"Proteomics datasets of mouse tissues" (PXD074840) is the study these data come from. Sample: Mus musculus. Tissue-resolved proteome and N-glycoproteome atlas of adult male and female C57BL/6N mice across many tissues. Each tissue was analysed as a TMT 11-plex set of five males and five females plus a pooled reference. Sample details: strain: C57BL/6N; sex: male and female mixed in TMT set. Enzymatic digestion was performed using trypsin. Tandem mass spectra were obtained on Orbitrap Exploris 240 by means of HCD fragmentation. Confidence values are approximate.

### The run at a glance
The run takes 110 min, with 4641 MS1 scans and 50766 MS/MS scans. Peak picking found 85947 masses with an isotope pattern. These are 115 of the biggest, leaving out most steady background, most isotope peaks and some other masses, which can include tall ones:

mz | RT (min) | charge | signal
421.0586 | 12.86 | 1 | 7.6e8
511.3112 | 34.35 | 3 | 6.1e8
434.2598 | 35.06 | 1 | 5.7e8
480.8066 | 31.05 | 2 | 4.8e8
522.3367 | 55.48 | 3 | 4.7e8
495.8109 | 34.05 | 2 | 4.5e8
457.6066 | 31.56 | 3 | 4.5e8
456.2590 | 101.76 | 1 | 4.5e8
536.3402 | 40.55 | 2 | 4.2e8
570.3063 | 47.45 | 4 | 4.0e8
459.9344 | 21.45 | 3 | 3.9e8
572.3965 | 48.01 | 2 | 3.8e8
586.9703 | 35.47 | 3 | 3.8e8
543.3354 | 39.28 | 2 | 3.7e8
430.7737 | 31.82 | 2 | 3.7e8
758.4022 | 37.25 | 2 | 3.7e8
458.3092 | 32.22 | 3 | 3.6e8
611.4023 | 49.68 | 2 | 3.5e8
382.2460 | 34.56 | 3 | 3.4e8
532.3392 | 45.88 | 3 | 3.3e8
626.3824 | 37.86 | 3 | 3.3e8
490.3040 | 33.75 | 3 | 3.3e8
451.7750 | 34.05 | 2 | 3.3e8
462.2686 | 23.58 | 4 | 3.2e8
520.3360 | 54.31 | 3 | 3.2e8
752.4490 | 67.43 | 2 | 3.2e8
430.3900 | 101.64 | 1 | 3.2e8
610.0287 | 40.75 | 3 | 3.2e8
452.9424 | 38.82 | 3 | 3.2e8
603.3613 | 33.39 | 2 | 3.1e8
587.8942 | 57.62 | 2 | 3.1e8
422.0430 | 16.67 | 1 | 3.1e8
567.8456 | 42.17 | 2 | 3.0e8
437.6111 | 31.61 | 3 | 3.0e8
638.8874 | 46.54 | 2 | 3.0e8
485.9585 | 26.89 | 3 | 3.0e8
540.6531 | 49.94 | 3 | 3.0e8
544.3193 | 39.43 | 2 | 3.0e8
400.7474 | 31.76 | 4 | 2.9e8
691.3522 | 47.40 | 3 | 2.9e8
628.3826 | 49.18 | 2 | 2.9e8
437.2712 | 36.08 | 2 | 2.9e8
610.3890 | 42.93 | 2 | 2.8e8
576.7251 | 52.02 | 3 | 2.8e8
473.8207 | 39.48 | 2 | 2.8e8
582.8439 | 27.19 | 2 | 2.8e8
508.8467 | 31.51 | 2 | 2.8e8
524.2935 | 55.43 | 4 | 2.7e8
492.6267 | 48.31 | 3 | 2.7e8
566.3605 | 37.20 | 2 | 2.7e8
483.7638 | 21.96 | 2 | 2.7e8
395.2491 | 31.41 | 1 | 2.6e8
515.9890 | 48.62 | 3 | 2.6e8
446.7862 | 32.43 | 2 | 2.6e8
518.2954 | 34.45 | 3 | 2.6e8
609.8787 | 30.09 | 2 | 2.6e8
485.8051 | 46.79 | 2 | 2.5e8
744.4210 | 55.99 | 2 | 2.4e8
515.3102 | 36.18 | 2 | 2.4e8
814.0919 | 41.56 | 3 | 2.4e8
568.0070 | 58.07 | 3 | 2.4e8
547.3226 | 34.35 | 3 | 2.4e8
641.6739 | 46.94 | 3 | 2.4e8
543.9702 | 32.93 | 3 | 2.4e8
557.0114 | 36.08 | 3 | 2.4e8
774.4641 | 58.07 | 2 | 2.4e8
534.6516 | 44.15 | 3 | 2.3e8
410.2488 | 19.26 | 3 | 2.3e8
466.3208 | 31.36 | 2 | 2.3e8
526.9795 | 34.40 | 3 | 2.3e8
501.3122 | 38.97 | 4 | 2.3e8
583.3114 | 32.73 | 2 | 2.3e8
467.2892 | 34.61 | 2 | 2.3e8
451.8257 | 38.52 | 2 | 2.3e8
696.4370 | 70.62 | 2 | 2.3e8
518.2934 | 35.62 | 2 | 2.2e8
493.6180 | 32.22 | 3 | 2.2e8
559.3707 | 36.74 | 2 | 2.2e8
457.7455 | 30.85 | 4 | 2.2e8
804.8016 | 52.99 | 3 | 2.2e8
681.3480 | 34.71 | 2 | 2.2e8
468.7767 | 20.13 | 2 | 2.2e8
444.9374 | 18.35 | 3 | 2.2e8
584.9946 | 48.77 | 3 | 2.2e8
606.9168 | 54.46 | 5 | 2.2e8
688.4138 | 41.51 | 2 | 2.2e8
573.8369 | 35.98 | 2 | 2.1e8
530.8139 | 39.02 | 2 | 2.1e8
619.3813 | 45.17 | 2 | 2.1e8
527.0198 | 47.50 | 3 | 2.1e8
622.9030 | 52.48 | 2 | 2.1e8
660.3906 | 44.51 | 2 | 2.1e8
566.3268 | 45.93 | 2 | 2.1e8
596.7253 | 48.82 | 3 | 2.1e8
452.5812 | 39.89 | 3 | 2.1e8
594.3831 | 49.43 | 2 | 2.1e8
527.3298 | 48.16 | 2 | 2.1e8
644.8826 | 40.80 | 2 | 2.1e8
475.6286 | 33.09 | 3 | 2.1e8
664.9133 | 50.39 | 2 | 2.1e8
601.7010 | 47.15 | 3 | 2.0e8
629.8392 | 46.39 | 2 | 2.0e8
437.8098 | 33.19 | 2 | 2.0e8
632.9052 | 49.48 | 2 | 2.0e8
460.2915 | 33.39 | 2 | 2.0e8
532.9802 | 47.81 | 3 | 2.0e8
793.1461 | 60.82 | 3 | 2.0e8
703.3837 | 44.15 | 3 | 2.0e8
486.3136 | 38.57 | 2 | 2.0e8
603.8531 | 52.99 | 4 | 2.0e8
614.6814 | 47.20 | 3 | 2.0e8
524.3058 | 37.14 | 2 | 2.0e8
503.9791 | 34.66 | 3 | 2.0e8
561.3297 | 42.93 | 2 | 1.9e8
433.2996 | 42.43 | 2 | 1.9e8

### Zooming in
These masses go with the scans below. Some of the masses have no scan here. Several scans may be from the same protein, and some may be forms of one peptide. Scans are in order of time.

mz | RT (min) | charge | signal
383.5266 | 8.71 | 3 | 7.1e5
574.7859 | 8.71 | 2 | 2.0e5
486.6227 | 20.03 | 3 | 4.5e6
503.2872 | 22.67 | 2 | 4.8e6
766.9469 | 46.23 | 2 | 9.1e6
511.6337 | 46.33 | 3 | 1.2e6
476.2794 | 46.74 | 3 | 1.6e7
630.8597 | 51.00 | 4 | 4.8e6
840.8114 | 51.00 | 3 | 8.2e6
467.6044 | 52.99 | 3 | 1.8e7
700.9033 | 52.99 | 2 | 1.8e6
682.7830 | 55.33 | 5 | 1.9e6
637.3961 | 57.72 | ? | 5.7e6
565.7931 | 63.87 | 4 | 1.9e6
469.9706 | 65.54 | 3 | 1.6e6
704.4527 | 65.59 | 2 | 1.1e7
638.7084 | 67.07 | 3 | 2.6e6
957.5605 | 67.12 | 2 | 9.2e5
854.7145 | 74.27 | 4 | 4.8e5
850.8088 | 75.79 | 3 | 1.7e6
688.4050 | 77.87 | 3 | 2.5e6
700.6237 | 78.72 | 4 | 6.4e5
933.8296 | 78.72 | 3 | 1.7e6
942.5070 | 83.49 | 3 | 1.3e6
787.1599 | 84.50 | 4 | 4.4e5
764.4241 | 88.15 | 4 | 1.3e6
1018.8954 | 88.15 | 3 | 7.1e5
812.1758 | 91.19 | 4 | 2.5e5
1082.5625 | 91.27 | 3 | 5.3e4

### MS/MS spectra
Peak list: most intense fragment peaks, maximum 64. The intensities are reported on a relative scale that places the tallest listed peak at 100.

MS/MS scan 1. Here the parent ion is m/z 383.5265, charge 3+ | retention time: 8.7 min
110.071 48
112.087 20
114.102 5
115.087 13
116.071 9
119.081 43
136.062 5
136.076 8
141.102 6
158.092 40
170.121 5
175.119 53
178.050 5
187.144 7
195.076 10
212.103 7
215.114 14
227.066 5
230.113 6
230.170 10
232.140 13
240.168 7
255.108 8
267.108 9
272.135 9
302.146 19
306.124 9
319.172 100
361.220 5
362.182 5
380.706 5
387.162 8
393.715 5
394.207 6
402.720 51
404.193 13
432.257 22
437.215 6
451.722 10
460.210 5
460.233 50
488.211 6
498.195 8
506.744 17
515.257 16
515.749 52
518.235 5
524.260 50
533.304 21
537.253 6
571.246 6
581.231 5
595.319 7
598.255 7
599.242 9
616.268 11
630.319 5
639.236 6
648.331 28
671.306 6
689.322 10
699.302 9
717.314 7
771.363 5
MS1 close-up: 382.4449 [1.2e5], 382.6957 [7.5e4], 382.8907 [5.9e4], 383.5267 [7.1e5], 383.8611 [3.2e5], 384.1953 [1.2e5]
Matches: {"TQDRDTLSGR": "very high"}
From: F-box only protein 50 (Nccrp1, G3X9C2)
Ion assignments: 112.087 -> imm R-17; 158.092 -> y1-17; 175.119 -> y1; 212.103 -> b2-18; 215.114 -> y2-17; 230.113 -> b2; 232.140 -> y2; 272.135 -> internal-DR; 302.146 -> y3-17; 319.172 -> y3; 387.162 -> internal-DRD; 393.715 -> y7-18^2; 394.207 -> y7-17^2; 402.720 -> y7^2; 432.257 -> y4; 451.722 -> y8-17^2; 460.233 -> y8^2; 488.211 -> internal-DRDT; 515.257 -> y9-18^2; 515.749 -> y9-17^2; 524.260 -> y9^2; 533.304 -> y5; 598.255 -> b5-18; 599.242 -> b5-17; 616.268 -> b5; 630.319 -> y6-18; 648.331 -> y6; 689.322 -> a6; 699.302 -> b6-18; 717.314 -> b6

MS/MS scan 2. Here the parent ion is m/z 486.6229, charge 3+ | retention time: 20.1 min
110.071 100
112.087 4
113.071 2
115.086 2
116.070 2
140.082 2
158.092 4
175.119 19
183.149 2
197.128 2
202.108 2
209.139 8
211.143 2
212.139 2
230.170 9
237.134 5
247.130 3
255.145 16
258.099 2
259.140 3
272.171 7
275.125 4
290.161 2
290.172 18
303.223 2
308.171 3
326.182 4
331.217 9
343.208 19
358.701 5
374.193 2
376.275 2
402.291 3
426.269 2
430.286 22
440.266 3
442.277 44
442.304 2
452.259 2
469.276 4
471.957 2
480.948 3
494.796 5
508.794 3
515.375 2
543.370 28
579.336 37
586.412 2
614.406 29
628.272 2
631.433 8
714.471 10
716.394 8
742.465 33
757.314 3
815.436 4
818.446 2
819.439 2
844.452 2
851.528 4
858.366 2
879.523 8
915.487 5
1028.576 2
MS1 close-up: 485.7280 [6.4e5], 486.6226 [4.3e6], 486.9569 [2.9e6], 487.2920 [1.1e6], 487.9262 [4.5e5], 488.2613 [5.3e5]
Matches: {"(+229.16)-TVIAQHHVAPR": "very high"}
From: F-box only protein 50 (Nccrp1, G3X9C2)
Ion assignments: 110.071 -> imm H; 112.087 -> imm R-17; 158.092 -> y1-17; 175.119 -> y1; 209.139 -> internal-HV-28; 230.170 -> tag ion; 237.134 -> internal-HV; 247.130 -> internal-HH-28; 255.145 -> y2-17; 272.171 -> y2; 275.125 -> internal-HH; 290.172 -> y5^2; 303.223 -> a1; 308.171 -> internal-HVA; 326.182 -> y3-17; 331.217 -> b1; 343.208 -> y3; 358.701 -> y6^2; 374.193 -> internal-HHV; 402.291 -> a2; 430.286 -> b2; 440.266 -> b6^2; 442.277 -> y4; 480.948 -> parent-17^3; 508.794 -> b7^2; 515.375 -> a3; 543.370 -> b3; 579.336 -> y5; 586.412 -> a4; 614.406 -> b4; 714.471 -> a5; 716.394 -> y6; 742.465 -> b5; 844.452 -> y7; 851.528 -> a6; 879.523 -> b6; 915.487 -> y8; 1028.576 -> y9

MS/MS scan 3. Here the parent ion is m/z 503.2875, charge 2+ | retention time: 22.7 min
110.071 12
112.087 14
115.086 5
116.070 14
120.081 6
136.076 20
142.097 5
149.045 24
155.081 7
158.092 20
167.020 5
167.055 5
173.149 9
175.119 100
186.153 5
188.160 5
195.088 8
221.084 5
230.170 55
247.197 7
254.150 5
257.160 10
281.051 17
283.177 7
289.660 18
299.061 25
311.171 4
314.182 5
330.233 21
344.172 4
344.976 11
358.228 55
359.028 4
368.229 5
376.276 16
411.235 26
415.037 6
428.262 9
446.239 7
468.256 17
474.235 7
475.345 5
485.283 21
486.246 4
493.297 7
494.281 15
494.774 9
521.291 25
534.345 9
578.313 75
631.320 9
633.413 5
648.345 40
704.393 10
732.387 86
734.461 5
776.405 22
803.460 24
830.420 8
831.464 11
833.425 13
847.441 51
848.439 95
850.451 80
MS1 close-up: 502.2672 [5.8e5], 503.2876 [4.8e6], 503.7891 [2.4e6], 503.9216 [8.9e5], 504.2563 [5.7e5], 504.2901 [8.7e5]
Matches: {"(+229.16)-QYGPGVR": "very high"}
From: F-box only protein 50 (Nccrp1, G3X9C2)
Ion assignments: 112.087 -> imm R-17; 136.076 -> imm Y; 155.081 -> internal-GP; 158.092 -> y1-17; 175.119 -> y1; 230.170 -> tag ion; 254.150 -> internal-PGV; 257.160 -> y2-17; 311.171 -> internal-GPGV; 314.182 -> y3-17; 330.233 -> a1; 358.228 -> b1; 411.235 -> y4-17; 428.262 -> y4; 468.256 -> y5-17; 485.283 -> y5; 493.297 -> a2; 494.281 -> parent-18^2; 494.774 -> parent-17^2; 521.291 -> b2; 578.313 -> b3; 631.320 -> y6-17; 648.345 -> y6; 704.393 -> a5; 732.387 -> b5

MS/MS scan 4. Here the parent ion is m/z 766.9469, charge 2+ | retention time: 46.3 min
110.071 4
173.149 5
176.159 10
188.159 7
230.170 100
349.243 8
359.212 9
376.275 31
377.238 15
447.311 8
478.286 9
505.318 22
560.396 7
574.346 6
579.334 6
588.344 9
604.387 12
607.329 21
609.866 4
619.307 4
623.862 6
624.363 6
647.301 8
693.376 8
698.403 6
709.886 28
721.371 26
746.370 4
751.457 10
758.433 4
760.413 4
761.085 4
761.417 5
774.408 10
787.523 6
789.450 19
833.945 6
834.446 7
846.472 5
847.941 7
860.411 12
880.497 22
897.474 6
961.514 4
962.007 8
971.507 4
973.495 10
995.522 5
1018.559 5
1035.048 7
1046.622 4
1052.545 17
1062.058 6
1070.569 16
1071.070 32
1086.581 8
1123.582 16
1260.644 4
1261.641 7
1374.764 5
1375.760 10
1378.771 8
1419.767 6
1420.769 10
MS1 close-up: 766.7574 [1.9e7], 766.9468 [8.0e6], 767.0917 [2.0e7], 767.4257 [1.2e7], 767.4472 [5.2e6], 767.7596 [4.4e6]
Matches: {"(+229.16)-EQC(+57.02)VNLLAK(+229.16)": "very high"}
From: F-box only protein 50 (Nccrp1, G3X9C2)
Ion assignments: 230.170 -> tag ion; 359.212 -> b1; 376.275 -> y1; 447.311 -> y2; 560.396 -> y3; 579.334 -> y8-17^2; 619.307 -> a3; 647.301 -> b3; 746.370 -> b4; 758.433 -> parent-17^2; 787.523 -> y5; 860.411 -> b5; 973.495 -> b6; 1046.622 -> y7; 1086.581 -> b7
Another precursor seems to contribute: (+229.16)-FTENPK(+229.16)AGDEFVEK(+229.16), charge 3, m/z 766.76; its peaks: 478.286 -> b2; 505.318 -> y2; 604.387 -> y3; 607.329 -> b3; 721.371 -> b4; 751.457 -> y4; 880.497 -> y5; 995.522 -> y6; 1052.545 -> y7; 1123.582 -> y8

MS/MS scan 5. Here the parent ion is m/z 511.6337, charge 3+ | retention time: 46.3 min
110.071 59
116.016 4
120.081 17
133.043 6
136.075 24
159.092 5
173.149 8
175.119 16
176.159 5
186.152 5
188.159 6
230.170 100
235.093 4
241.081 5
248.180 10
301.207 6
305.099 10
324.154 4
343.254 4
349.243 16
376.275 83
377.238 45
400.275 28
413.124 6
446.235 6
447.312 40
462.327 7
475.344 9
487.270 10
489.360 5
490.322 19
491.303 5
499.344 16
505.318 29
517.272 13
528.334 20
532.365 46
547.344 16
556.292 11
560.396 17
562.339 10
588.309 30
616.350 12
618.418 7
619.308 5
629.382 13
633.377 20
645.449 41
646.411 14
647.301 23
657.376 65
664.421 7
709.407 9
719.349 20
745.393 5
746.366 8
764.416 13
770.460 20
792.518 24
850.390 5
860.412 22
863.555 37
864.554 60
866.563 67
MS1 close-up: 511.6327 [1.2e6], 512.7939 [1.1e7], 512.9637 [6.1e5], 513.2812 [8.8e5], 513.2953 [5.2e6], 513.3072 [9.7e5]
The same neutral mass as scan 4, in a different charge state and at about the same time. The peaks in common include scan 4's b3, b4, b5, y1, y2 and y3.
Matches: {"(+229.16)-EQC(+57.02)VNLLAK(+229.16)": "very high"}
From: F-box only protein 50 (Nccrp1, G3X9C2)
Ion assignments: 133.043 -> imm C(cam); 230.170 -> tag ion; 376.275 -> y1; 447.312 -> y2; 487.270 -> b2; 560.396 -> y3; 619.308 -> a3; 647.301 -> b3; 746.366 -> b4; 860.412 -> b5

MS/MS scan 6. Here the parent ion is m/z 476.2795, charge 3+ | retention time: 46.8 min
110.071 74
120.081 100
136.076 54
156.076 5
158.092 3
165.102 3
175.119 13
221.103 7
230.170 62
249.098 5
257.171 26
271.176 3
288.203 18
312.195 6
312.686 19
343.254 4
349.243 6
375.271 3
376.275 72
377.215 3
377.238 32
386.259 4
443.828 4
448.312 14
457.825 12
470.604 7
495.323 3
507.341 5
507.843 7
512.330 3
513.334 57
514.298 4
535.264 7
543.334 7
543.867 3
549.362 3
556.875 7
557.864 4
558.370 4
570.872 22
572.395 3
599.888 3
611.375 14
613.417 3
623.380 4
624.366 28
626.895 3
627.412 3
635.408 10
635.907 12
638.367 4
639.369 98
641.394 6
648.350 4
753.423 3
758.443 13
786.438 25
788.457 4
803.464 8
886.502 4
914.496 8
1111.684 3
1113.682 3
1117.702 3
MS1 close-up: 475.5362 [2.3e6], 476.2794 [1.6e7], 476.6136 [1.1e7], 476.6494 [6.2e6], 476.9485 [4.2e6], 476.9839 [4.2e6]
Matches: {"(+229.16)-FVYFQHK(+229.16)": "very high"}
From: F-box only protein 50 (Nccrp1, G3X9C2)
Ion assignments: 110.071 -> imm H; 120.081 -> imm F; 136.076 -> imm Y; 230.170 -> tag ion; 257.171 -> y2^2; 312.686 -> y3-17^2; 349.243 -> a1; 376.275 -> y1; 377.238 -> b1; 448.312 -> a2; 470.604 -> parent-17^3; 495.323 -> y2-18; 513.334 -> y2; 611.375 -> a3; 623.380 -> y3-18; 624.366 -> y3-17; 639.369 -> b3; 641.394 -> y3; 758.443 -> a4; 786.438 -> b4; 788.457 -> y4; 886.502 -> a5; 914.496 -> b5

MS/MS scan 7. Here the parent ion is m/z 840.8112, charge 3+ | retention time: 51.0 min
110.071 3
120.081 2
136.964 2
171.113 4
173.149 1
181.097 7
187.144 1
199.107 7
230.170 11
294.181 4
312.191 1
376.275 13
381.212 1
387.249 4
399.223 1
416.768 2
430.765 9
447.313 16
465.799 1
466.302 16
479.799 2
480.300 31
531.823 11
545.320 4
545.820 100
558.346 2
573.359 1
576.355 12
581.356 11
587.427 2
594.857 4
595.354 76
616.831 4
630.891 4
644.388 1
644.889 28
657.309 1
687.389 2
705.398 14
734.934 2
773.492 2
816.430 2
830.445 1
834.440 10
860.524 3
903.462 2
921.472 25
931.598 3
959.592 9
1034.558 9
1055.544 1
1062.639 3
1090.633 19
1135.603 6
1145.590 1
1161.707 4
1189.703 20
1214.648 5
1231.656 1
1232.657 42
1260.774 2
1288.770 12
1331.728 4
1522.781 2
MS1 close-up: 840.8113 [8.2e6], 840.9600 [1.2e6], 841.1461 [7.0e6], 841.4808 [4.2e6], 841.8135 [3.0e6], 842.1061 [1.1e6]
Matches: {"(+229.16)-K(+229.16)GESVMVVPTLSEEEAK(+229.16)": "very high"}
From: Peroxiredoxin-6 (Prdx6, O08709)
Ion assignments: 171.113 -> internal-PT-28; 181.097 -> internal-PT-18; 199.107 -> internal-PT; 230.170 -> tag ion; 294.181 -> internal-PTL-18; 312.191 -> internal-PTL; 376.275 -> y1; 387.249 -> b3^2; 399.223 -> internal-PTLS; 430.765 -> b4^2; 447.313 -> y2; 480.300 -> b5^2; 545.820 -> b6^2; 558.346 -> y3-18; 576.355 -> y3; 587.427 -> b1; 595.354 -> b7^2; 616.831 -> y9^2; 644.889 -> b8^2; 657.309 -> internal-PTLSEE; 687.389 -> y4-18; 705.398 -> y4; 734.934 -> b10-18^2; 773.492 -> b3; 816.430 -> y5-18; 834.440 -> y5; 860.524 -> b4; 903.462 -> y6-18; 921.472 -> y6; 931.598 -> a5; 959.592 -> b5; 1034.558 -> y7; 1062.639 -> a6; 1090.633 -> b6; 1135.603 -> y8; 1161.707 -> a7; 1189.703 -> b7; 1214.648 -> y9-18; 1232.657 -> y9; 1260.774 -> a8; 1288.770 -> b8; 1331.728 -> y10

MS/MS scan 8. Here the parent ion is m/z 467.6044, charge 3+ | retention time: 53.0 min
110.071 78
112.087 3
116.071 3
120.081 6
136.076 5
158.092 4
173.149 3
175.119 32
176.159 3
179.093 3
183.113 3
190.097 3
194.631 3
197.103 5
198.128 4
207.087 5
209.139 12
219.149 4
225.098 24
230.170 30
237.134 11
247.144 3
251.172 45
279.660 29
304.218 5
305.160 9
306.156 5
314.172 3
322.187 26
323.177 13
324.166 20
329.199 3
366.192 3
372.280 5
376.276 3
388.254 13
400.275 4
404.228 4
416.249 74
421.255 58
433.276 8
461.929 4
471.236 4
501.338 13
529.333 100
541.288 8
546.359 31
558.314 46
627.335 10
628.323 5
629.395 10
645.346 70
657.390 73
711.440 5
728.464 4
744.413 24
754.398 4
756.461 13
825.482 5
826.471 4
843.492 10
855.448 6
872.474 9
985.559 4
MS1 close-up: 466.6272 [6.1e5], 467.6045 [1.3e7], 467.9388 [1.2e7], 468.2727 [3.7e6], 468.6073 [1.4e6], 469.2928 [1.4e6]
Matches: {"(+229.16)-WIQVSHVFR": "very high"}
From: F-box only protein 50 (Nccrp1, G3X9C2)
Ion assignments: 110.071 -> imm H; 112.087 -> imm R-17; 120.081 -> imm F; 158.092 -> y1-17; 175.119 -> y1; 197.103 -> internal-SH-28; 207.087 -> internal-SH-18; 209.139 -> internal-HV-28; 219.149 -> internal-VF-28; 225.098 -> internal-SH; 230.170 -> tag ion; 237.134 -> internal-HV; 247.144 -> internal-VF; 279.660 -> y4^2; 305.160 -> y2-17; 306.156 -> internal-VSH-18; 314.172 -> y5-18^2; 322.187 -> y2; 323.177 -> y5^2; 324.166 -> internal-VSH; 388.254 -> a1; 404.228 -> y3-17; 416.249 -> b1; 421.255 -> y3; 461.929 -> parent-17^3; 471.236 -> internal-SHVF; 501.338 -> a2; 529.333 -> b2; 541.288 -> y4-17; 558.314 -> y4; 627.335 -> y5-18; 628.323 -> y5-17; 629.395 -> a3; 645.346 -> y5; 657.390 -> b3; 728.464 -> a4; 744.413 -> y6; 756.461 -> b4; 825.482 -> b5-18; 826.471 -> b5-17; 843.492 -> b5; 855.448 -> y7-17; 872.474 -> y7; 985.559 -> y8

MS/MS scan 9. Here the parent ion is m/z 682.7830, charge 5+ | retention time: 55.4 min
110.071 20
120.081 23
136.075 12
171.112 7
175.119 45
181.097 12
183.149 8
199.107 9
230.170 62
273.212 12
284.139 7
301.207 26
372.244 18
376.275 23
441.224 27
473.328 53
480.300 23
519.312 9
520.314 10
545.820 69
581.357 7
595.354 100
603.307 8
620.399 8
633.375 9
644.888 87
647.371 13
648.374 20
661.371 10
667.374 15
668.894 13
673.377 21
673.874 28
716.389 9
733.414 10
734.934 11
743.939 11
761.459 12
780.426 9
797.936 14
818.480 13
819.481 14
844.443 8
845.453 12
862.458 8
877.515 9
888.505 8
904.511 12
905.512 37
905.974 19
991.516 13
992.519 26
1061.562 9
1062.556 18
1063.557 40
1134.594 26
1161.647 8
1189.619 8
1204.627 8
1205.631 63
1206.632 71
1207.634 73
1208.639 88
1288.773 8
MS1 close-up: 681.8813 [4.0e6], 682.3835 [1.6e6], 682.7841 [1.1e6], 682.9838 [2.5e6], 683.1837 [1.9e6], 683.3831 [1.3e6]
Compared with scan 7, this peptide measures about 889.47 Da heavier. The peaks in common include that scan's b5^2, b6^2, b7^2, b8, b8^2 and y1. Moved by the same mass, divided by the ion's charge: that scan's y9^2 to 1061.562 (y14^2 here).
Matches: {"(+229.16)-K(+229.16)GESVMVVPTLSEEEAK(+229.16)QC(+57.02)FPK(+229.16)": "very high"}
From: Peroxiredoxin-6 (Prdx6, O08709)
Ion assignments: 120.081 -> imm F; 230.170 -> tag ion; 376.275 -> y1; 473.328 -> y2; 480.300 -> b5^2; 545.820 -> b6^2; 595.354 -> b7^2; 620.399 -> y3; 633.375 -> y6^2; 644.888 -> b8^2; 668.894 -> y7^2; 733.414 -> y8^2; 734.934 -> b10-18^2; 743.939 -> b10^2; 780.426 -> y4; 797.936 -> y9^2; 862.458 -> y10^2; 905.974 -> y11^2; 1061.562 -> y14^2; 1288.773 -> b8

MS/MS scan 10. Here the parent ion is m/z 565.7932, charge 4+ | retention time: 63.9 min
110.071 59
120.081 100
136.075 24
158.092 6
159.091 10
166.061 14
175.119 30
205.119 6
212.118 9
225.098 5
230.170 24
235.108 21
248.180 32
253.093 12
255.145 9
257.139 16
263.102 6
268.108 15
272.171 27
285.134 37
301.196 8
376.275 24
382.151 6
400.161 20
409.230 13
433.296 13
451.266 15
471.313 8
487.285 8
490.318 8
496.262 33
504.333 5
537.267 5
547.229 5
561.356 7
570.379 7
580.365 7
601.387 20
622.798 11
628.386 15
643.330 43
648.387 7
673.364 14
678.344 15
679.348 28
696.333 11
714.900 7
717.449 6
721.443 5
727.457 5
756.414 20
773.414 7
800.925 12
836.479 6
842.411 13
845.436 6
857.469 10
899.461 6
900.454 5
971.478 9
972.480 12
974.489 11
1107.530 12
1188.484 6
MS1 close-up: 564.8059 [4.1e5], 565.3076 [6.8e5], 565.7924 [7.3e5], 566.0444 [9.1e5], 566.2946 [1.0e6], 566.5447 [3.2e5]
Matches: {"(+229.16)-FHDFLGDSWGILFSHPR": "high"}
From: Peroxiredoxin-6 (Prdx6, O08709)
Ion assignments: 110.071 -> imm H; 120.081 -> imm F; 158.092 -> y1-17; 159.091 -> imm W; 175.119 -> y1; 205.119 -> y3^2; 230.170 -> tag ion; 255.145 -> y2-17; 272.171 -> y2; 400.161 -> internal-HDF; 409.230 -> y3; 496.262 -> y4; 643.330 -> y5; 696.333 -> b10^2; 756.414 -> y6

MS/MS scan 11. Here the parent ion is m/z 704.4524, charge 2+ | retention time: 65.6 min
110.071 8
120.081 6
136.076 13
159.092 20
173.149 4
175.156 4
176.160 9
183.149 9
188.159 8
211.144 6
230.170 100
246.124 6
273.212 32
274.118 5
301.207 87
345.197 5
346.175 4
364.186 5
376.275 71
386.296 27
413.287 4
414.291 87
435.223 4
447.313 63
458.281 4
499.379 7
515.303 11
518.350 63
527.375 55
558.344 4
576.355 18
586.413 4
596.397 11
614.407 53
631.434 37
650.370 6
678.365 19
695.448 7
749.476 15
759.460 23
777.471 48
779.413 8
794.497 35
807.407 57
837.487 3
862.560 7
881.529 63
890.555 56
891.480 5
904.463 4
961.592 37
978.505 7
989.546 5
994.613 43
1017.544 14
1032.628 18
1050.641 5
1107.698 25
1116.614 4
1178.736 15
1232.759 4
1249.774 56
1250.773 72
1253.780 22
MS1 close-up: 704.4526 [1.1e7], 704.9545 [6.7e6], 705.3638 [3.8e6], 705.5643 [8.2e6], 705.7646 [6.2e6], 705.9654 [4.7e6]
Matches: {"(+229.16)-AILSYLAAK(+229.16)": "very high"}
From: Glutathione S-transferase A4 (Gsta4, P24472)
Ion assignments: 136.076 -> imm Y; 230.170 -> tag ion; 273.212 -> a1; 301.207 -> b1; 346.175 -> internal-LSY-18; 364.186 -> internal-LSY; 376.275 -> y1; 386.296 -> a2; 414.291 -> b2; 435.223 -> internal-SYLA; 447.313 -> y2; 499.379 -> a3; 518.350 -> y3; 527.375 -> b3; 586.413 -> a4; 596.397 -> b4-18; 614.407 -> b4; 631.434 -> y4; 695.448 -> parent-18^2; 749.476 -> a5; 759.460 -> b5-18; 777.471 -> b5; 794.497 -> y5; 862.560 -> a6; 881.529 -> y6; 890.555 -> b6; 961.592 -> b7; 994.613 -> y7; 1032.628 -> b8; 1107.698 -> y8

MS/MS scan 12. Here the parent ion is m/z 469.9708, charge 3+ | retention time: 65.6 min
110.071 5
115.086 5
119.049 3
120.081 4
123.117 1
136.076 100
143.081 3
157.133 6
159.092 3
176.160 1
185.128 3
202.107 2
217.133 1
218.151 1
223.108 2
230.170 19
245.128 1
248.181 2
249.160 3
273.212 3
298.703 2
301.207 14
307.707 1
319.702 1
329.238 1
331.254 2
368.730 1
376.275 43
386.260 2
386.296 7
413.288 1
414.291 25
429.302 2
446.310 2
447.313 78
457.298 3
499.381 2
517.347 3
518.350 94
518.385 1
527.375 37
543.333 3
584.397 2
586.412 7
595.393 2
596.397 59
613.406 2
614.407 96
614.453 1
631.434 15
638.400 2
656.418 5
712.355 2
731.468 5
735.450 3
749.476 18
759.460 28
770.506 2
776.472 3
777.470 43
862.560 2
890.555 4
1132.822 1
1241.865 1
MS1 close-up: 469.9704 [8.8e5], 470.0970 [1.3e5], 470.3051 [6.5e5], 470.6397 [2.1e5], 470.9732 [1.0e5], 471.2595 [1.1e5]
Same neutral mass as scan 11, at another charge and at about the same time. The peaks in common include that scan's b3, b4, b5, b6, y1, y2, y3 and y4.
Matches: {"(+229.16)-AILSYLAAK(+229.16)": "very high"}
From: Glutathione S-transferase A4 (Gsta4, P24472)
Ion assignments: 115.086 -> internal-AA-28; 136.076 -> imm Y; 143.081 -> internal-AA; 157.133 -> internal-LA-28; 185.128 -> internal-LA; 230.170 -> tag ion; 273.212 -> a1; 301.207 -> b1; 307.707 -> y4-17^2; 376.275 -> y1; 386.296 -> a2; 414.291 -> b2; 429.302 -> y2-18; 447.313 -> y2; 499.381 -> a3; 518.350 -> y3; 527.375 -> b3; 586.412 -> a4; 596.397 -> b4-18; 614.407 -> b4; 631.434 -> y4; 749.476 -> a5; 759.460 -> b5-18; 777.470 -> b5; 862.560 -> a6; 890.555 -> b6

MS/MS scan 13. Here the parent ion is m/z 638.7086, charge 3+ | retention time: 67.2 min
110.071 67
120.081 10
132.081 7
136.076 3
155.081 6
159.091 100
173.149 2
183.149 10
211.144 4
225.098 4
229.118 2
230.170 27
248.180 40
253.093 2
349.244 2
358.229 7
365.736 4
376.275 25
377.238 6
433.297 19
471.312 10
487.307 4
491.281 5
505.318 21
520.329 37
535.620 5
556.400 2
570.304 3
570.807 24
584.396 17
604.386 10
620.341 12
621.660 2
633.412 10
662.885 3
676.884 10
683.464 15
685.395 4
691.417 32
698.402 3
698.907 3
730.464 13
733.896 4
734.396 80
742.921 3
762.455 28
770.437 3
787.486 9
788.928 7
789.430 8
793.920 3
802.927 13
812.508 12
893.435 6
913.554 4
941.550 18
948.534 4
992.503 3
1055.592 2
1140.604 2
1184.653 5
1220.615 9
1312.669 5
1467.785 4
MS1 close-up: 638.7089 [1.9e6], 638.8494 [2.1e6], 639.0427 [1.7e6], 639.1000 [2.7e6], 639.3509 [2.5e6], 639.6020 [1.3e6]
Matches: {"(+229.16)-QLLVEEWGPLSGK(+229.16)": "very high"}
From: F-box only protein 50 (Nccrp1, G3X9C2)
Ion assignments: 159.091 -> imm W; 230.170 -> tag ion; 358.229 -> b1; 365.736 -> y5^2; 376.275 -> y1; 433.297 -> y2; 471.312 -> b2; 520.329 -> y3; 556.400 -> a3; 584.396 -> b3; 633.412 -> y4; 683.464 -> b4; 730.464 -> y5; 770.437 -> y12-17^2; 787.486 -> y6; 812.508 -> b5; 913.554 -> a6; 941.550 -> b6; 1184.653 -> b8

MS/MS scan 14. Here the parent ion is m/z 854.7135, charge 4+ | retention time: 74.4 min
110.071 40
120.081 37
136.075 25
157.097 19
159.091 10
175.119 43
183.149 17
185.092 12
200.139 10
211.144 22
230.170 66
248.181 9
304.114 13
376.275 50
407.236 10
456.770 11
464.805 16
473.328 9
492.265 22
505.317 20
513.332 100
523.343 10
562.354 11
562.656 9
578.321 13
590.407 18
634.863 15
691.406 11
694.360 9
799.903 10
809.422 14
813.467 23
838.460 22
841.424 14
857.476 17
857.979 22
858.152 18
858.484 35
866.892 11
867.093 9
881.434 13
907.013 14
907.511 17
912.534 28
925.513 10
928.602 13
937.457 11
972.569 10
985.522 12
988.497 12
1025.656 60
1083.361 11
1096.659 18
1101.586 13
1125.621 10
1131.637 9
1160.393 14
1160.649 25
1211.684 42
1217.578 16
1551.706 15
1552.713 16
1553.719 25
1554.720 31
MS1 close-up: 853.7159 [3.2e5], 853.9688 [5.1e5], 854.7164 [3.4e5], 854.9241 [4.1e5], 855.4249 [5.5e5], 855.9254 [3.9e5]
Matches: {"(+229.16)-MQK(+229.16)DGHLLFGQVPLVEIDGMMLTQTR": "high"}
From: Glutathione S-transferase A4 (Gsta4, P24472)
Ion assignments: 110.071 -> imm H; 120.081 -> imm F; 175.119 -> y1; 230.170 -> tag ion; 578.321 -> b6^2; 634.863 -> b7^2; 691.406 -> b8^2; 857.476 -> b11^2; 857.979 -> b11^2 M+1; 858.484 -> b11^2 M+2; 907.013 -> b12^2; 907.511 -> b12^2 M+1; 937.457 -> y8
Another precursor seems to contribute: (+229.16)-FDTTFFLC(+57.02)C(+57.02)LR, charge 2, m/z 854.93; its peaks: 492.265 -> b2; 694.360 -> b4; 841.424 -> b5; 988.497 -> b6; 1101.586 -> b7; 1217.578 -> y9

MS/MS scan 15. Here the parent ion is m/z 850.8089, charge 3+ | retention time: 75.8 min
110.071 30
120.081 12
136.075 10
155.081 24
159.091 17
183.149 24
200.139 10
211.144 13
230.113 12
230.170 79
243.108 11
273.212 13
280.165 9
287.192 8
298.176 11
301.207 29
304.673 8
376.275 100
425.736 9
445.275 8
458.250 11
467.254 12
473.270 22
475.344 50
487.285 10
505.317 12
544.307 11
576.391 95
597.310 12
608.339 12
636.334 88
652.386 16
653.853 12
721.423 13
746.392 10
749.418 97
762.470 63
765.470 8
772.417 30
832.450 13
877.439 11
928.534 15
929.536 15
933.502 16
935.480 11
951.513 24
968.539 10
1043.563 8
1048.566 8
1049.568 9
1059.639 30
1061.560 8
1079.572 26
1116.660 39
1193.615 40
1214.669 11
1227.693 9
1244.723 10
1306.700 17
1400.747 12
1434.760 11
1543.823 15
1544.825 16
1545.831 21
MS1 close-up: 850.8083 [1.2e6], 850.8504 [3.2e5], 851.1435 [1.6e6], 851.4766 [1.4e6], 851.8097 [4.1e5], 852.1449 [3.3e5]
Matches: {"(+229.16)-GWYITTQNLQGPLSWTVK(+229.16)": "very high"}
From: F-box only protein 50 (Nccrp1, G3X9C2)
Ion assignments: 136.075 -> imm Y; 155.081 -> internal-GP; 159.091 -> imm W; 183.149 -> internal-PL-28; 211.144 -> internal-PL; 230.113 -> internal-TQ; 230.170 -> tag ion; 243.108 -> internal-QN; 280.165 -> internal-PLS-18; 287.192 -> b1; 298.176 -> internal-PLS; 376.275 -> y1; 445.275 -> a2; 473.270 -> b2; 475.344 -> y2; 576.391 -> y3; 608.339 -> a3; 636.334 -> b3; 721.423 -> a4; 749.418 -> b4; 762.470 -> y4; 832.450 -> b5-18; 933.502 -> b6-18; 951.513 -> b6; 1059.639 -> y7; 1061.560 -> b7-18; 1079.572 -> b7; 1116.660 -> y8; 1193.615 -> b8; 1227.693 -> y9-17; 1244.723 -> y9; 1306.700 -> b9; 1434.760 -> b10
Another precursor seems to contribute: (+229.16)-AWGLDYLFEK(+229.16), charge 2, m/z 850.48; its peaks: 487.285 -> b2; 505.317 -> y2; 544.307 -> b3; 652.386 -> y3; 765.470 -> y4; 772.417 -> b5; 928.534 -> y5; 935.480 -> b6; 1043.563 -> y6; 1048.566 -> b7

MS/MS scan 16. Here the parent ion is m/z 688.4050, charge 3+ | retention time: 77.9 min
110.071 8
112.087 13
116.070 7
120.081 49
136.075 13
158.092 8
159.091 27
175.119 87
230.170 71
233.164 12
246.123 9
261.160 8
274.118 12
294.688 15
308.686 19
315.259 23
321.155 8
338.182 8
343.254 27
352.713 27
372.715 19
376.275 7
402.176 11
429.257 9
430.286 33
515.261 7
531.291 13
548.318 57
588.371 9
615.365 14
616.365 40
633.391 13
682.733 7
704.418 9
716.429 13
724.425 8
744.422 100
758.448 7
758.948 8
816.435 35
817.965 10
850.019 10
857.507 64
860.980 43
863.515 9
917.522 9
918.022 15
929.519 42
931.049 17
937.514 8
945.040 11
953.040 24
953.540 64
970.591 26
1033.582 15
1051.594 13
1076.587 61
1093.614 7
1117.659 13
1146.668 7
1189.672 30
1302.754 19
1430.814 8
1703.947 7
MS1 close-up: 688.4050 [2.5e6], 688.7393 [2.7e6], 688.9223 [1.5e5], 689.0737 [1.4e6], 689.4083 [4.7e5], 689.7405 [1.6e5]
Matches: {"(+229.16)-ISWQLLFLERPLYR": "very high"}
From: F-box only protein 50 (Nccrp1, G3X9C2)
Ion assignments: 112.087 -> imm R-17; 120.081 -> imm F; 136.075 -> imm Y; 158.092 -> y1-17; 159.091 -> imm W; 175.119 -> y1; 230.170 -> tag ion; 233.164 -> internal-LF-28; 246.123 -> internal-SW-28; 261.160 -> internal-LF; 274.118 -> internal-SW; 315.259 -> a1; 321.155 -> y2-17; 338.182 -> y2; 343.254 -> b1; 352.713 -> y5^2; 402.176 -> internal-SWQ; 430.286 -> b2; 515.261 -> internal-SWQL; 531.291 -> y4-17; 548.318 -> y4; 588.371 -> a3; 616.365 -> b3; 682.733 -> parent-17^3; 704.418 -> y5; 716.429 -> a4; 724.425 -> y11^2; 744.422 -> b4; 758.448 -> b10^2; 758.948 -> b10^2 M+1; 816.435 -> y6-17; 857.507 -> b5; 860.980 -> y13^2; 863.515 -> b12^2; 929.519 -> y7-17; 945.040 -> b13^2; 970.591 -> b6; 1076.587 -> y8-17; 1093.614 -> y8; 1117.659 -> b7; 1189.672 -> y9-17; 1302.754 -> y10-17; 1430.814 -> y11-17

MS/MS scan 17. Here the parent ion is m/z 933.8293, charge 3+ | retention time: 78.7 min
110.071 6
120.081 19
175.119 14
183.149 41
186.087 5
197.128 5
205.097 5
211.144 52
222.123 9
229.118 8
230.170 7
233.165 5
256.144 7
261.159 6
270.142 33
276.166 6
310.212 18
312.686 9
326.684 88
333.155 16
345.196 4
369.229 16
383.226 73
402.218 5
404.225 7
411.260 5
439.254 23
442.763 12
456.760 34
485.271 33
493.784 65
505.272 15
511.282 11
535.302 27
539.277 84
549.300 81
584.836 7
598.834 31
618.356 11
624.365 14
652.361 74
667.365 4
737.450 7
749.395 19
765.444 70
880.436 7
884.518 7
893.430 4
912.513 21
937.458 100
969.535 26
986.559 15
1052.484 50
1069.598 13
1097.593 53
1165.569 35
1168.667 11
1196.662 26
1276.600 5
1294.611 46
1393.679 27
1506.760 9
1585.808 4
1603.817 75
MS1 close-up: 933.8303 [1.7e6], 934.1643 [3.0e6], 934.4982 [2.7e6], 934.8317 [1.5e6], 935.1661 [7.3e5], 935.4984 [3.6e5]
Compared with scan 14, this peptide measures about 616.36 Da lighter. The peaks in common include scan 14's y1 and y8. Shifted by that mass, divided by the ion's charge: that scan's b6^2 to 270.142 (b3^2 here), b7^2 to 326.684 (b4^2 here), b8^2 to 383.226 (b5^2 here), b11^2 to 549.300 (b8^2 here), b12^2 to 598.834 (b9^2 here).
Matches: {"(+229.16)-DGHLLFGQVPLVEIDGMMLTQTR": "very high"}
From: Glutathione S-transferase A4 (Gsta4, P24472)
Ion assignments: 110.071 -> imm H; 120.081 -> imm F; 175.119 -> y1; 183.149 -> internal-PL-28; 186.087 -> internal-GQ; 197.128 -> internal-VP; 205.097 -> internal-FG; 211.144 -> internal-PL; 229.118 -> internal-VE; 230.170 -> tag ion; 233.165 -> internal-LF-28; 261.159 -> internal-LF; 270.142 -> b3^2; 276.166 -> y2; 310.212 -> internal-VPL; 326.684 -> b4^2; 333.155 -> internal-FGQ; 345.196 -> b1; 383.226 -> b5^2; 402.218 -> b2; 404.225 -> y3; 439.254 -> internal-PLVE; 456.760 -> b6^2; 485.271 -> b7^2; 505.272 -> y4; 511.282 -> a3; 539.277 -> b3; 549.300 -> b8^2; 598.834 -> b9^2; 618.356 -> y5; 624.365 -> a4; 652.361 -> b4; 667.365 -> internal-PLVEID; 737.450 -> a5; 749.395 -> y6; 765.444 -> b5; 880.436 -> y7; 884.518 -> a6; 912.513 -> b6; 937.458 -> y8; 969.535 -> b7; 1052.484 -> y9; 1069.598 -> a8; 1097.593 -> b8; 1165.569 -> y10; 1168.667 -> a9; 1196.662 -> b9; 1276.600 -> y11-18; 1294.611 -> y11; 1393.679 -> y12; 1506.760 -> y13; 1585.808 -> y14-18; 1603.817 -> y14

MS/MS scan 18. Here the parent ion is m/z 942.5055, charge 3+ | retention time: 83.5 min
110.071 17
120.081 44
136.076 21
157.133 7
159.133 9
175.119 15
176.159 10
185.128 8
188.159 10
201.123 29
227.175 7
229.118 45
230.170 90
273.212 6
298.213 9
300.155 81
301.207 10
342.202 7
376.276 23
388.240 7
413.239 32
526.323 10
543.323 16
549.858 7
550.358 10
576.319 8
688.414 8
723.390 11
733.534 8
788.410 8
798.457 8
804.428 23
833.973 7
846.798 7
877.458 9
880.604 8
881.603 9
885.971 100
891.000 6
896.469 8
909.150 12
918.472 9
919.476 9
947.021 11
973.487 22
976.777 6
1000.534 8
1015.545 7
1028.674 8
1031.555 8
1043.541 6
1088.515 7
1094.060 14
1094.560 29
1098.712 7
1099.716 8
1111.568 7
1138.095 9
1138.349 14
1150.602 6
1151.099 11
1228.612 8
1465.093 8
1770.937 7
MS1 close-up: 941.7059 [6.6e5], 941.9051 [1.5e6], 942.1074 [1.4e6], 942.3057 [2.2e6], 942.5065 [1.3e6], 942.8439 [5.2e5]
Matches: {"DLAILLGMLDPVEK(+229.16)DANNMPVTAR": "very high"}
From: a variant or close relative of Peroxiredoxin-6 (Prdx6, O08709)
Ion assignments: 157.133 -> internal-LA-28; 175.119 -> y1; 185.128 -> internal-LA; 201.123 -> a2; 227.175 -> internal-IL; 229.118 -> b2; 230.170 -> tag ion; 298.213 -> internal-LAI; 300.155 -> b3; 413.239 -> b4; 526.323 -> b5; 543.323 -> y5; 723.390 -> y11^2; 788.410 -> y7; 798.457 -> internal-PVEK(+229.16)D; 877.458 -> y14-17^2; 885.971 -> y14^2; 973.487 -> y9; 1088.515 -> y10; 1094.060 -> y18^2; 1094.560 -> y18^2 M+1; 1150.602 -> y19^2; 1151.099 -> y19^2 M+1; 1770.937 -> y14

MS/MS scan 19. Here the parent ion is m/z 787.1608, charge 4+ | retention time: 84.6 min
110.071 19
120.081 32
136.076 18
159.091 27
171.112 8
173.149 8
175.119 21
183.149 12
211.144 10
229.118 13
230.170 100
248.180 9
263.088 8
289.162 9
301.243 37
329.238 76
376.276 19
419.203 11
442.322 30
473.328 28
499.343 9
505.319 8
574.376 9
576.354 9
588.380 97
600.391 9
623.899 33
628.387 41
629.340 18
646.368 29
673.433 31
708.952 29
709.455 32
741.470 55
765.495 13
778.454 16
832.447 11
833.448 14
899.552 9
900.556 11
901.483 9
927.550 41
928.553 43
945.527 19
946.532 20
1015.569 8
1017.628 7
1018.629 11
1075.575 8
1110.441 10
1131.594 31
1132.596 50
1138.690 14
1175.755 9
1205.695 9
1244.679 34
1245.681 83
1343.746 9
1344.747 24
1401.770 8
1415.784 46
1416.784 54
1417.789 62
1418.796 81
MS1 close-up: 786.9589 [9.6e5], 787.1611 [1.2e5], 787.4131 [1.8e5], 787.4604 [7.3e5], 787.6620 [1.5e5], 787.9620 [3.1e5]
Matches: {"IDMYADGTQDLMMMIAVAPFK(+229.16)TPK(+229.16)": "high"}
From: Glutathione S-transferase A4 (Gsta4, P24472)
Ion assignments: 120.081 -> imm F; 136.076 -> imm Y; 229.118 -> b2; 230.170 -> tag ion; 376.276 -> y1; 473.328 -> y2; 574.376 -> y3; 588.380 -> y6^2; 623.899 -> y7^2; 673.433 -> y8^2; 708.952 -> y9^2; 709.455 -> y9^2 M+1; 765.495 -> y10^2; 1110.441 -> b10; 1175.755 -> y6

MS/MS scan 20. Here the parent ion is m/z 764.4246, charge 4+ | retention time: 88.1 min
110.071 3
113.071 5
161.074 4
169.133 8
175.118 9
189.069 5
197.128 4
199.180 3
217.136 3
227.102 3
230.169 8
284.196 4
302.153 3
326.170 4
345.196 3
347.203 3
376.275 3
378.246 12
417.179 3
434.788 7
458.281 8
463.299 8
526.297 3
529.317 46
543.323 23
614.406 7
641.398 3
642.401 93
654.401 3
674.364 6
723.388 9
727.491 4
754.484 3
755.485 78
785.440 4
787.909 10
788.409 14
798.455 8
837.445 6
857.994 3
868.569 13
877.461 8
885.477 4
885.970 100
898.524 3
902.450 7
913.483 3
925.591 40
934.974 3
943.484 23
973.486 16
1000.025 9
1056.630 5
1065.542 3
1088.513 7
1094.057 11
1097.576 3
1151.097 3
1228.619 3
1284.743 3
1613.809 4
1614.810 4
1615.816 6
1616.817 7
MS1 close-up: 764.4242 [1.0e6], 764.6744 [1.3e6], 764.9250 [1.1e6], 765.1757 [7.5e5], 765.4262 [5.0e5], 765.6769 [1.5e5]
Relative to scan 18, this peptide measures about 229.17 Da heavier. Recurring here: that scan's y1, y5, y7, y9, y10, y11^2, y14^2 and y18^2. Shifted by that mass: that scan's b2 to 458.281, b3 to 529.317, b4 to 642.401, b5 to 755.485.
Matches: {"(+229.16)-DLAILLGMLDPVEK(+229.16)DANNMPVTAR": "very high"}
From: a variant or close relative of Peroxiredoxin-6 (Prdx6, O08709)
Ion assignments: 161.074 -> internal-GM-28; 169.133 -> internal-PV-28; 175.118 -> y1; 189.069 -> internal-GM; 197.128 -> internal-PV; 230.169 -> tag ion; 284.196 -> internal-LLG; 302.153 -> internal-LGM; 326.170 -> internal-LDP; 345.196 -> b1; 347.203 -> y3; 417.179 -> internal-GMLD; 458.281 -> b2; 526.297 -> y5-17; 529.317 -> b3; 543.323 -> y5; 614.406 -> a4; 642.401 -> b4; 674.364 -> y6; 723.388 -> y11^2; 727.491 -> a5; 755.485 -> b5; 787.909 -> y12^2; 788.409 -> y7; 798.455 -> internal-PVEK(+229.16)D; 837.445 -> y13^2; 868.569 -> b6; 877.461 -> y14-17^2; 885.970 -> y14^2; 902.450 -> y8; 925.591 -> b7; 934.974 -> y15-17^2; 943.484 -> y15^2; 973.486 -> y9; 1000.025 -> y16^2; 1056.630 -> b8; 1065.542 -> y17^2; 1088.513 -> y10; 1094.057 -> y18^2; 1284.743 -> b10

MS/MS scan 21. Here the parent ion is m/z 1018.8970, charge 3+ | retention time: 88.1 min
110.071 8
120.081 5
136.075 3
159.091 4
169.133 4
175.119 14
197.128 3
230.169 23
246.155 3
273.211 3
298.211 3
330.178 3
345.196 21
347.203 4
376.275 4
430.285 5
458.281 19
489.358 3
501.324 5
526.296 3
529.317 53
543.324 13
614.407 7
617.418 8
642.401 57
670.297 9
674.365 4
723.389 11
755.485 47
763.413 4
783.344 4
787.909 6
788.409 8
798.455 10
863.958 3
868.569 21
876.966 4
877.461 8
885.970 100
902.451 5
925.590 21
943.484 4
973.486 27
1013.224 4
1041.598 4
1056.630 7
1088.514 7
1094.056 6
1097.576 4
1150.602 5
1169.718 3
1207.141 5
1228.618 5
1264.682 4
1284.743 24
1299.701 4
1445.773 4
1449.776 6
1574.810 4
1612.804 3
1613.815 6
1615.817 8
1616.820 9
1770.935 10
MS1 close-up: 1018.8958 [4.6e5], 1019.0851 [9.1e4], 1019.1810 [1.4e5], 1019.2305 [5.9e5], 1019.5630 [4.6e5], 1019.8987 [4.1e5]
Same neutral mass as scan 20, in a different charge state and at about the same time. Shared peaks include scan 20's y8, y9, y10, y11^2, y12^2, y14^2, y15^2 and y18^2.
Matches: {"(+229.16)-DLAILLGMLDPVEK(+229.16)DANNMPVTAR": "very high"}
From: a variant or close relative of Peroxiredoxin-6 (Prdx6, O08709)
Ion assignments: 169.133 -> internal-PV-28; 175.119 -> y1; 197.128 -> internal-PV; 230.169 -> tag ion; 246.155 -> y2; 298.211 -> internal-LAI; 330.178 -> y3-17; 345.196 -> b1; 347.203 -> y3; 430.285 -> a2; 458.281 -> b2; 501.324 -> a3; 526.296 -> y5-17; 529.317 -> b3; 543.324 -> y5; 614.407 -> a4; 642.401 -> b4; 674.365 -> y6; 723.389 -> y11^2; 755.485 -> b5; 787.909 -> y12^2; 788.409 -> y7; 798.455 -> internal-PVEK(+229.16)D; 868.569 -> b6; 876.966 -> y14-18^2; 877.461 -> y14-17^2; 885.970 -> y14^2; 902.451 -> y8; 925.590 -> b7; 943.484 -> y15^2; 973.486 -> y9; 1013.224 -> parent-17^3; 1041.598 -> b15^2; 1056.630 -> b8; 1088.514 -> y10; 1094.056 -> y18^2; 1150.602 -> y19^2; 1169.718 -> b9; 1207.141 -> y20^2; 1284.743 -> b10; 1445.773 -> y11; 1574.810 -> y12; 1770.935 -> y14

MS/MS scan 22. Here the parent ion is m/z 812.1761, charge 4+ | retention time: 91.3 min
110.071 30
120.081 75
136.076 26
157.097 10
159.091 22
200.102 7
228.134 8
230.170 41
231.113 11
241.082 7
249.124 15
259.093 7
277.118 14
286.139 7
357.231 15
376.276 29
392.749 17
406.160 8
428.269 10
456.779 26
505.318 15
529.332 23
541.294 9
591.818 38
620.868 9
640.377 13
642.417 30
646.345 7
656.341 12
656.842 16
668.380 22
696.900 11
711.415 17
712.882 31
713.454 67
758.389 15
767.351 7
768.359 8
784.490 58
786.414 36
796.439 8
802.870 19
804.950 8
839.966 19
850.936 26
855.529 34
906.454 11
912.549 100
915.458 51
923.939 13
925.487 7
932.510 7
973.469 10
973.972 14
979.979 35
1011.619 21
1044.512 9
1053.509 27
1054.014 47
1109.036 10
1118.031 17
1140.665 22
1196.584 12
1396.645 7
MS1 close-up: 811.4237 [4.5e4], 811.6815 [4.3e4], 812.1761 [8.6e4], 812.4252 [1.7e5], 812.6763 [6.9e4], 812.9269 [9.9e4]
Matches: {"(+229.16)-WLLAAAGVEFEEEFLETREQYEK(+229.16)": "very high"}
From: Glutathione S-transferase A4 (Gsta4, P24472)
Ion assignments: 120.081 -> imm F; 136.076 -> imm Y; 157.097 -> internal-GV; 159.091 -> imm W; 200.102 -> internal-AAG; 228.134 -> internal-AGV; 230.170 -> tag ion; 241.082 -> internal-EE-18; 249.124 -> internal-EF-28; 259.093 -> internal-EE; 277.118 -> internal-EF; 286.139 -> internal-GVE; 376.276 -> y1; 406.160 -> internal-EFE; 505.318 -> y2; 529.332 -> b2; 541.294 -> y6^2; 591.818 -> y7^2; 642.417 -> b3; 656.341 -> y8^2; 656.842 -> y8^2 M+1; 668.380 -> y3; 712.882 -> y9^2; 713.454 -> b4; 784.490 -> b5; 786.414 -> y10^2; 796.439 -> y4; 850.936 -> y11^2; 855.529 -> b6; 906.454 -> y21^3; 912.549 -> b7; 915.458 -> y12^2; 925.487 -> y5; 979.979 -> y13^2; 1011.619 -> b8; 1044.512 -> y14-18^2; 1053.509 -> y14^2; 1054.014 -> y14^2 M+1; 1109.036 -> y15-18^2; 1118.031 -> y15^2; 1140.665 -> b9

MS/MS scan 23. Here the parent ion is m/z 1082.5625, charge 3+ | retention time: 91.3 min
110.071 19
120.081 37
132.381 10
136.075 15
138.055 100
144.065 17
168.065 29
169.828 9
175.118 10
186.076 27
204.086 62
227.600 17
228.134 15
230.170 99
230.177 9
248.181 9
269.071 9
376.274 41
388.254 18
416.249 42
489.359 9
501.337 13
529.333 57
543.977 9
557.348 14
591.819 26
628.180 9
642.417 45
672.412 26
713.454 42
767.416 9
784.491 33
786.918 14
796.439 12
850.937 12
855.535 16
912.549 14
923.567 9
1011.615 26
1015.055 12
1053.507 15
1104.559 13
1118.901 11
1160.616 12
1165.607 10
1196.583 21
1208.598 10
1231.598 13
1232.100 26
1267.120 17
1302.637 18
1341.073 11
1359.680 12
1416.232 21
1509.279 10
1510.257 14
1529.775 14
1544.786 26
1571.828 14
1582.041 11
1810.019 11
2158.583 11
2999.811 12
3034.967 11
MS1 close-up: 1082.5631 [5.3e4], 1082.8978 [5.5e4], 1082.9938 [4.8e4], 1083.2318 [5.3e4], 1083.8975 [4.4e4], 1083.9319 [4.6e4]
Same neutral mass as scan 22, at another charge and at about the same time. Shared peaks include that scan's b6, b7, b8, y1, y4, y7^2, y11^2 and y14^2.
Matches: {"(+229.16)-WLLAAAGVEFEEEFLETREQYEK(+229.16)": "very high"}
From: Glutathione S-transferase A4 (Gsta4, P24472)
Ion assignments: 120.081 -> imm F; 136.075 -> imm Y; 228.134 -> internal-AGV; 230.170 -> tag ion; 376.274 -> y1; 388.254 -> a1; 416.249 -> b1; 501.337 -> a2; 529.333 -> b2; 591.819 -> y7^2; 642.417 -> b3; 713.454 -> b4; 784.491 -> b5; 796.439 -> y4; 850.937 -> y11^2; 855.535 -> b6; 912.549 -> b7; 1011.615 -> b8; 1053.507 -> y14^2; 1165.607 -> y7-17; 1231.598 -> y18^2; 1232.100 -> y18^2 M+1; 1267.120 -> y19^2; 1302.637 -> y20^2; 1571.828 -> y10

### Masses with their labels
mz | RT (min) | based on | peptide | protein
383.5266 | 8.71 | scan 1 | TQDRDTLSGR | Nccrp1
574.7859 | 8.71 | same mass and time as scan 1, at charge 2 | TQDRDTLSGR | Nccrp1
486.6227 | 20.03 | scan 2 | (+229.16)-TVIAQHHVAPR | Nccrp1
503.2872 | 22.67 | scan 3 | (+229.16)-QYGPGVR | Nccrp1
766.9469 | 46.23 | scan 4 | (+229.16)-EQC(+57.02)VNLLAK(+229.16) | Nccrp1
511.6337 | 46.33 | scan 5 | (+229.16)-EQC(+57.02)VNLLAK(+229.16) | Nccrp1
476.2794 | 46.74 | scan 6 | (+229.16)-FVYFQHK(+229.16) | Nccrp1
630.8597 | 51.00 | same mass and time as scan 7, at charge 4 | (+229.16)-K(+229.16)GESVMVVPTLSEEEAK(+229.16) | Prdx6
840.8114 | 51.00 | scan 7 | (+229.16)-K(+229.16)GESVMVVPTLSEEEAK(+229.16) | Prdx6
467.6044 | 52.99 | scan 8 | (+229.16)-WIQVSHVFR | Nccrp1
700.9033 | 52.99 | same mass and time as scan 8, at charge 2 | (+229.16)-WIQVSHVFR | Nccrp1
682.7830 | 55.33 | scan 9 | (+229.16)-K(+229.16)GESVMVVPTLSEEEAK(+229.16)QC(+57.02)FPK(+229.16) | Prdx6
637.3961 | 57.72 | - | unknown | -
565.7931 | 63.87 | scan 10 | (+229.16)-FHDFLGDSWGILFSHPR | Prdx6
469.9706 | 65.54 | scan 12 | (+229.16)-AILSYLAAK(+229.16) | Gsta4
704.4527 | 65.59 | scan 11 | (+229.16)-AILSYLAAK(+229.16) | Gsta4
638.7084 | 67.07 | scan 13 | (+229.16)-QLLVEEWGPLSGK(+229.16) | Nccrp1
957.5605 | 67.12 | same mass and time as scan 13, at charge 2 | (+229.16)-QLLVEEWGPLSGK(+229.16) | Nccrp1
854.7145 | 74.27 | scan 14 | (+229.16)-MQK(+229.16)DGHLLFGQVPLVEIDGMMLTQTR | Gsta4
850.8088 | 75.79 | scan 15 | (+229.16)-GWYITTQNLQGPLSWTVK(+229.16) | Nccrp1
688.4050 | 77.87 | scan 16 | (+229.16)-ISWQLLFLERPLYR | Nccrp1
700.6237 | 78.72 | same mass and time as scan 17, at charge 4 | (+229.16)-DGHLLFGQVPLVEIDGMMLTQTR | Gsta4
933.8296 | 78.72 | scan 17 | (+229.16)-DGHLLFGQVPLVEIDGMMLTQTR | Gsta4
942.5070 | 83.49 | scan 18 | DLAILLGMLDPVEK(+229.16)DANNMPVTAR | a variant or close relative of Prdx6
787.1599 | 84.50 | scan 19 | IDMYADGTQDLMMMIAVAPFK(+229.16)TPK(+229.16) | Gsta4
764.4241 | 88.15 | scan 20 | (+229.16)-DLAILLGMLDPVEK(+229.16)DANNMPVTAR | a variant or close relative of Prdx6
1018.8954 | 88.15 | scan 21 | (+229.16)-DLAILLGMLDPVEK(+229.16)DANNMPVTAR | a variant or close relative of Prdx6
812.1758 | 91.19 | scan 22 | (+229.16)-WLLAAAGVEFEEEFLETREQYEK(+229.16) | Gsta4
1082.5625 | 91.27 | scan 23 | (+229.16)-WLLAAAGVEFEEEFLETREQYEK(+229.16) | Gsta4

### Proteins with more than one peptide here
- Scans 1, 2, 3, 4, 5, 6, 8, 13, 15 and 16: 9 peptides of F-box only protein 50 (Nccrp1, G3X9C2). These scans cover residues 4-13, 62-74, 81-94, 129-155, 198-208 and 218-240 of its 266 residues.
- Scans 7, 9, 10, 18, 20 and 21: 4 peptides of Peroxiredoxin-6 (Prdx6, O08709) or of its close relatives.
- Scans 11, 12, 14, 17, 19, 22 and 23: 5 peptides of Glutathione S-transferase A4 (Gsta4, P24472). These scans cover residues 21-78 and 92-115 of its 222 residues.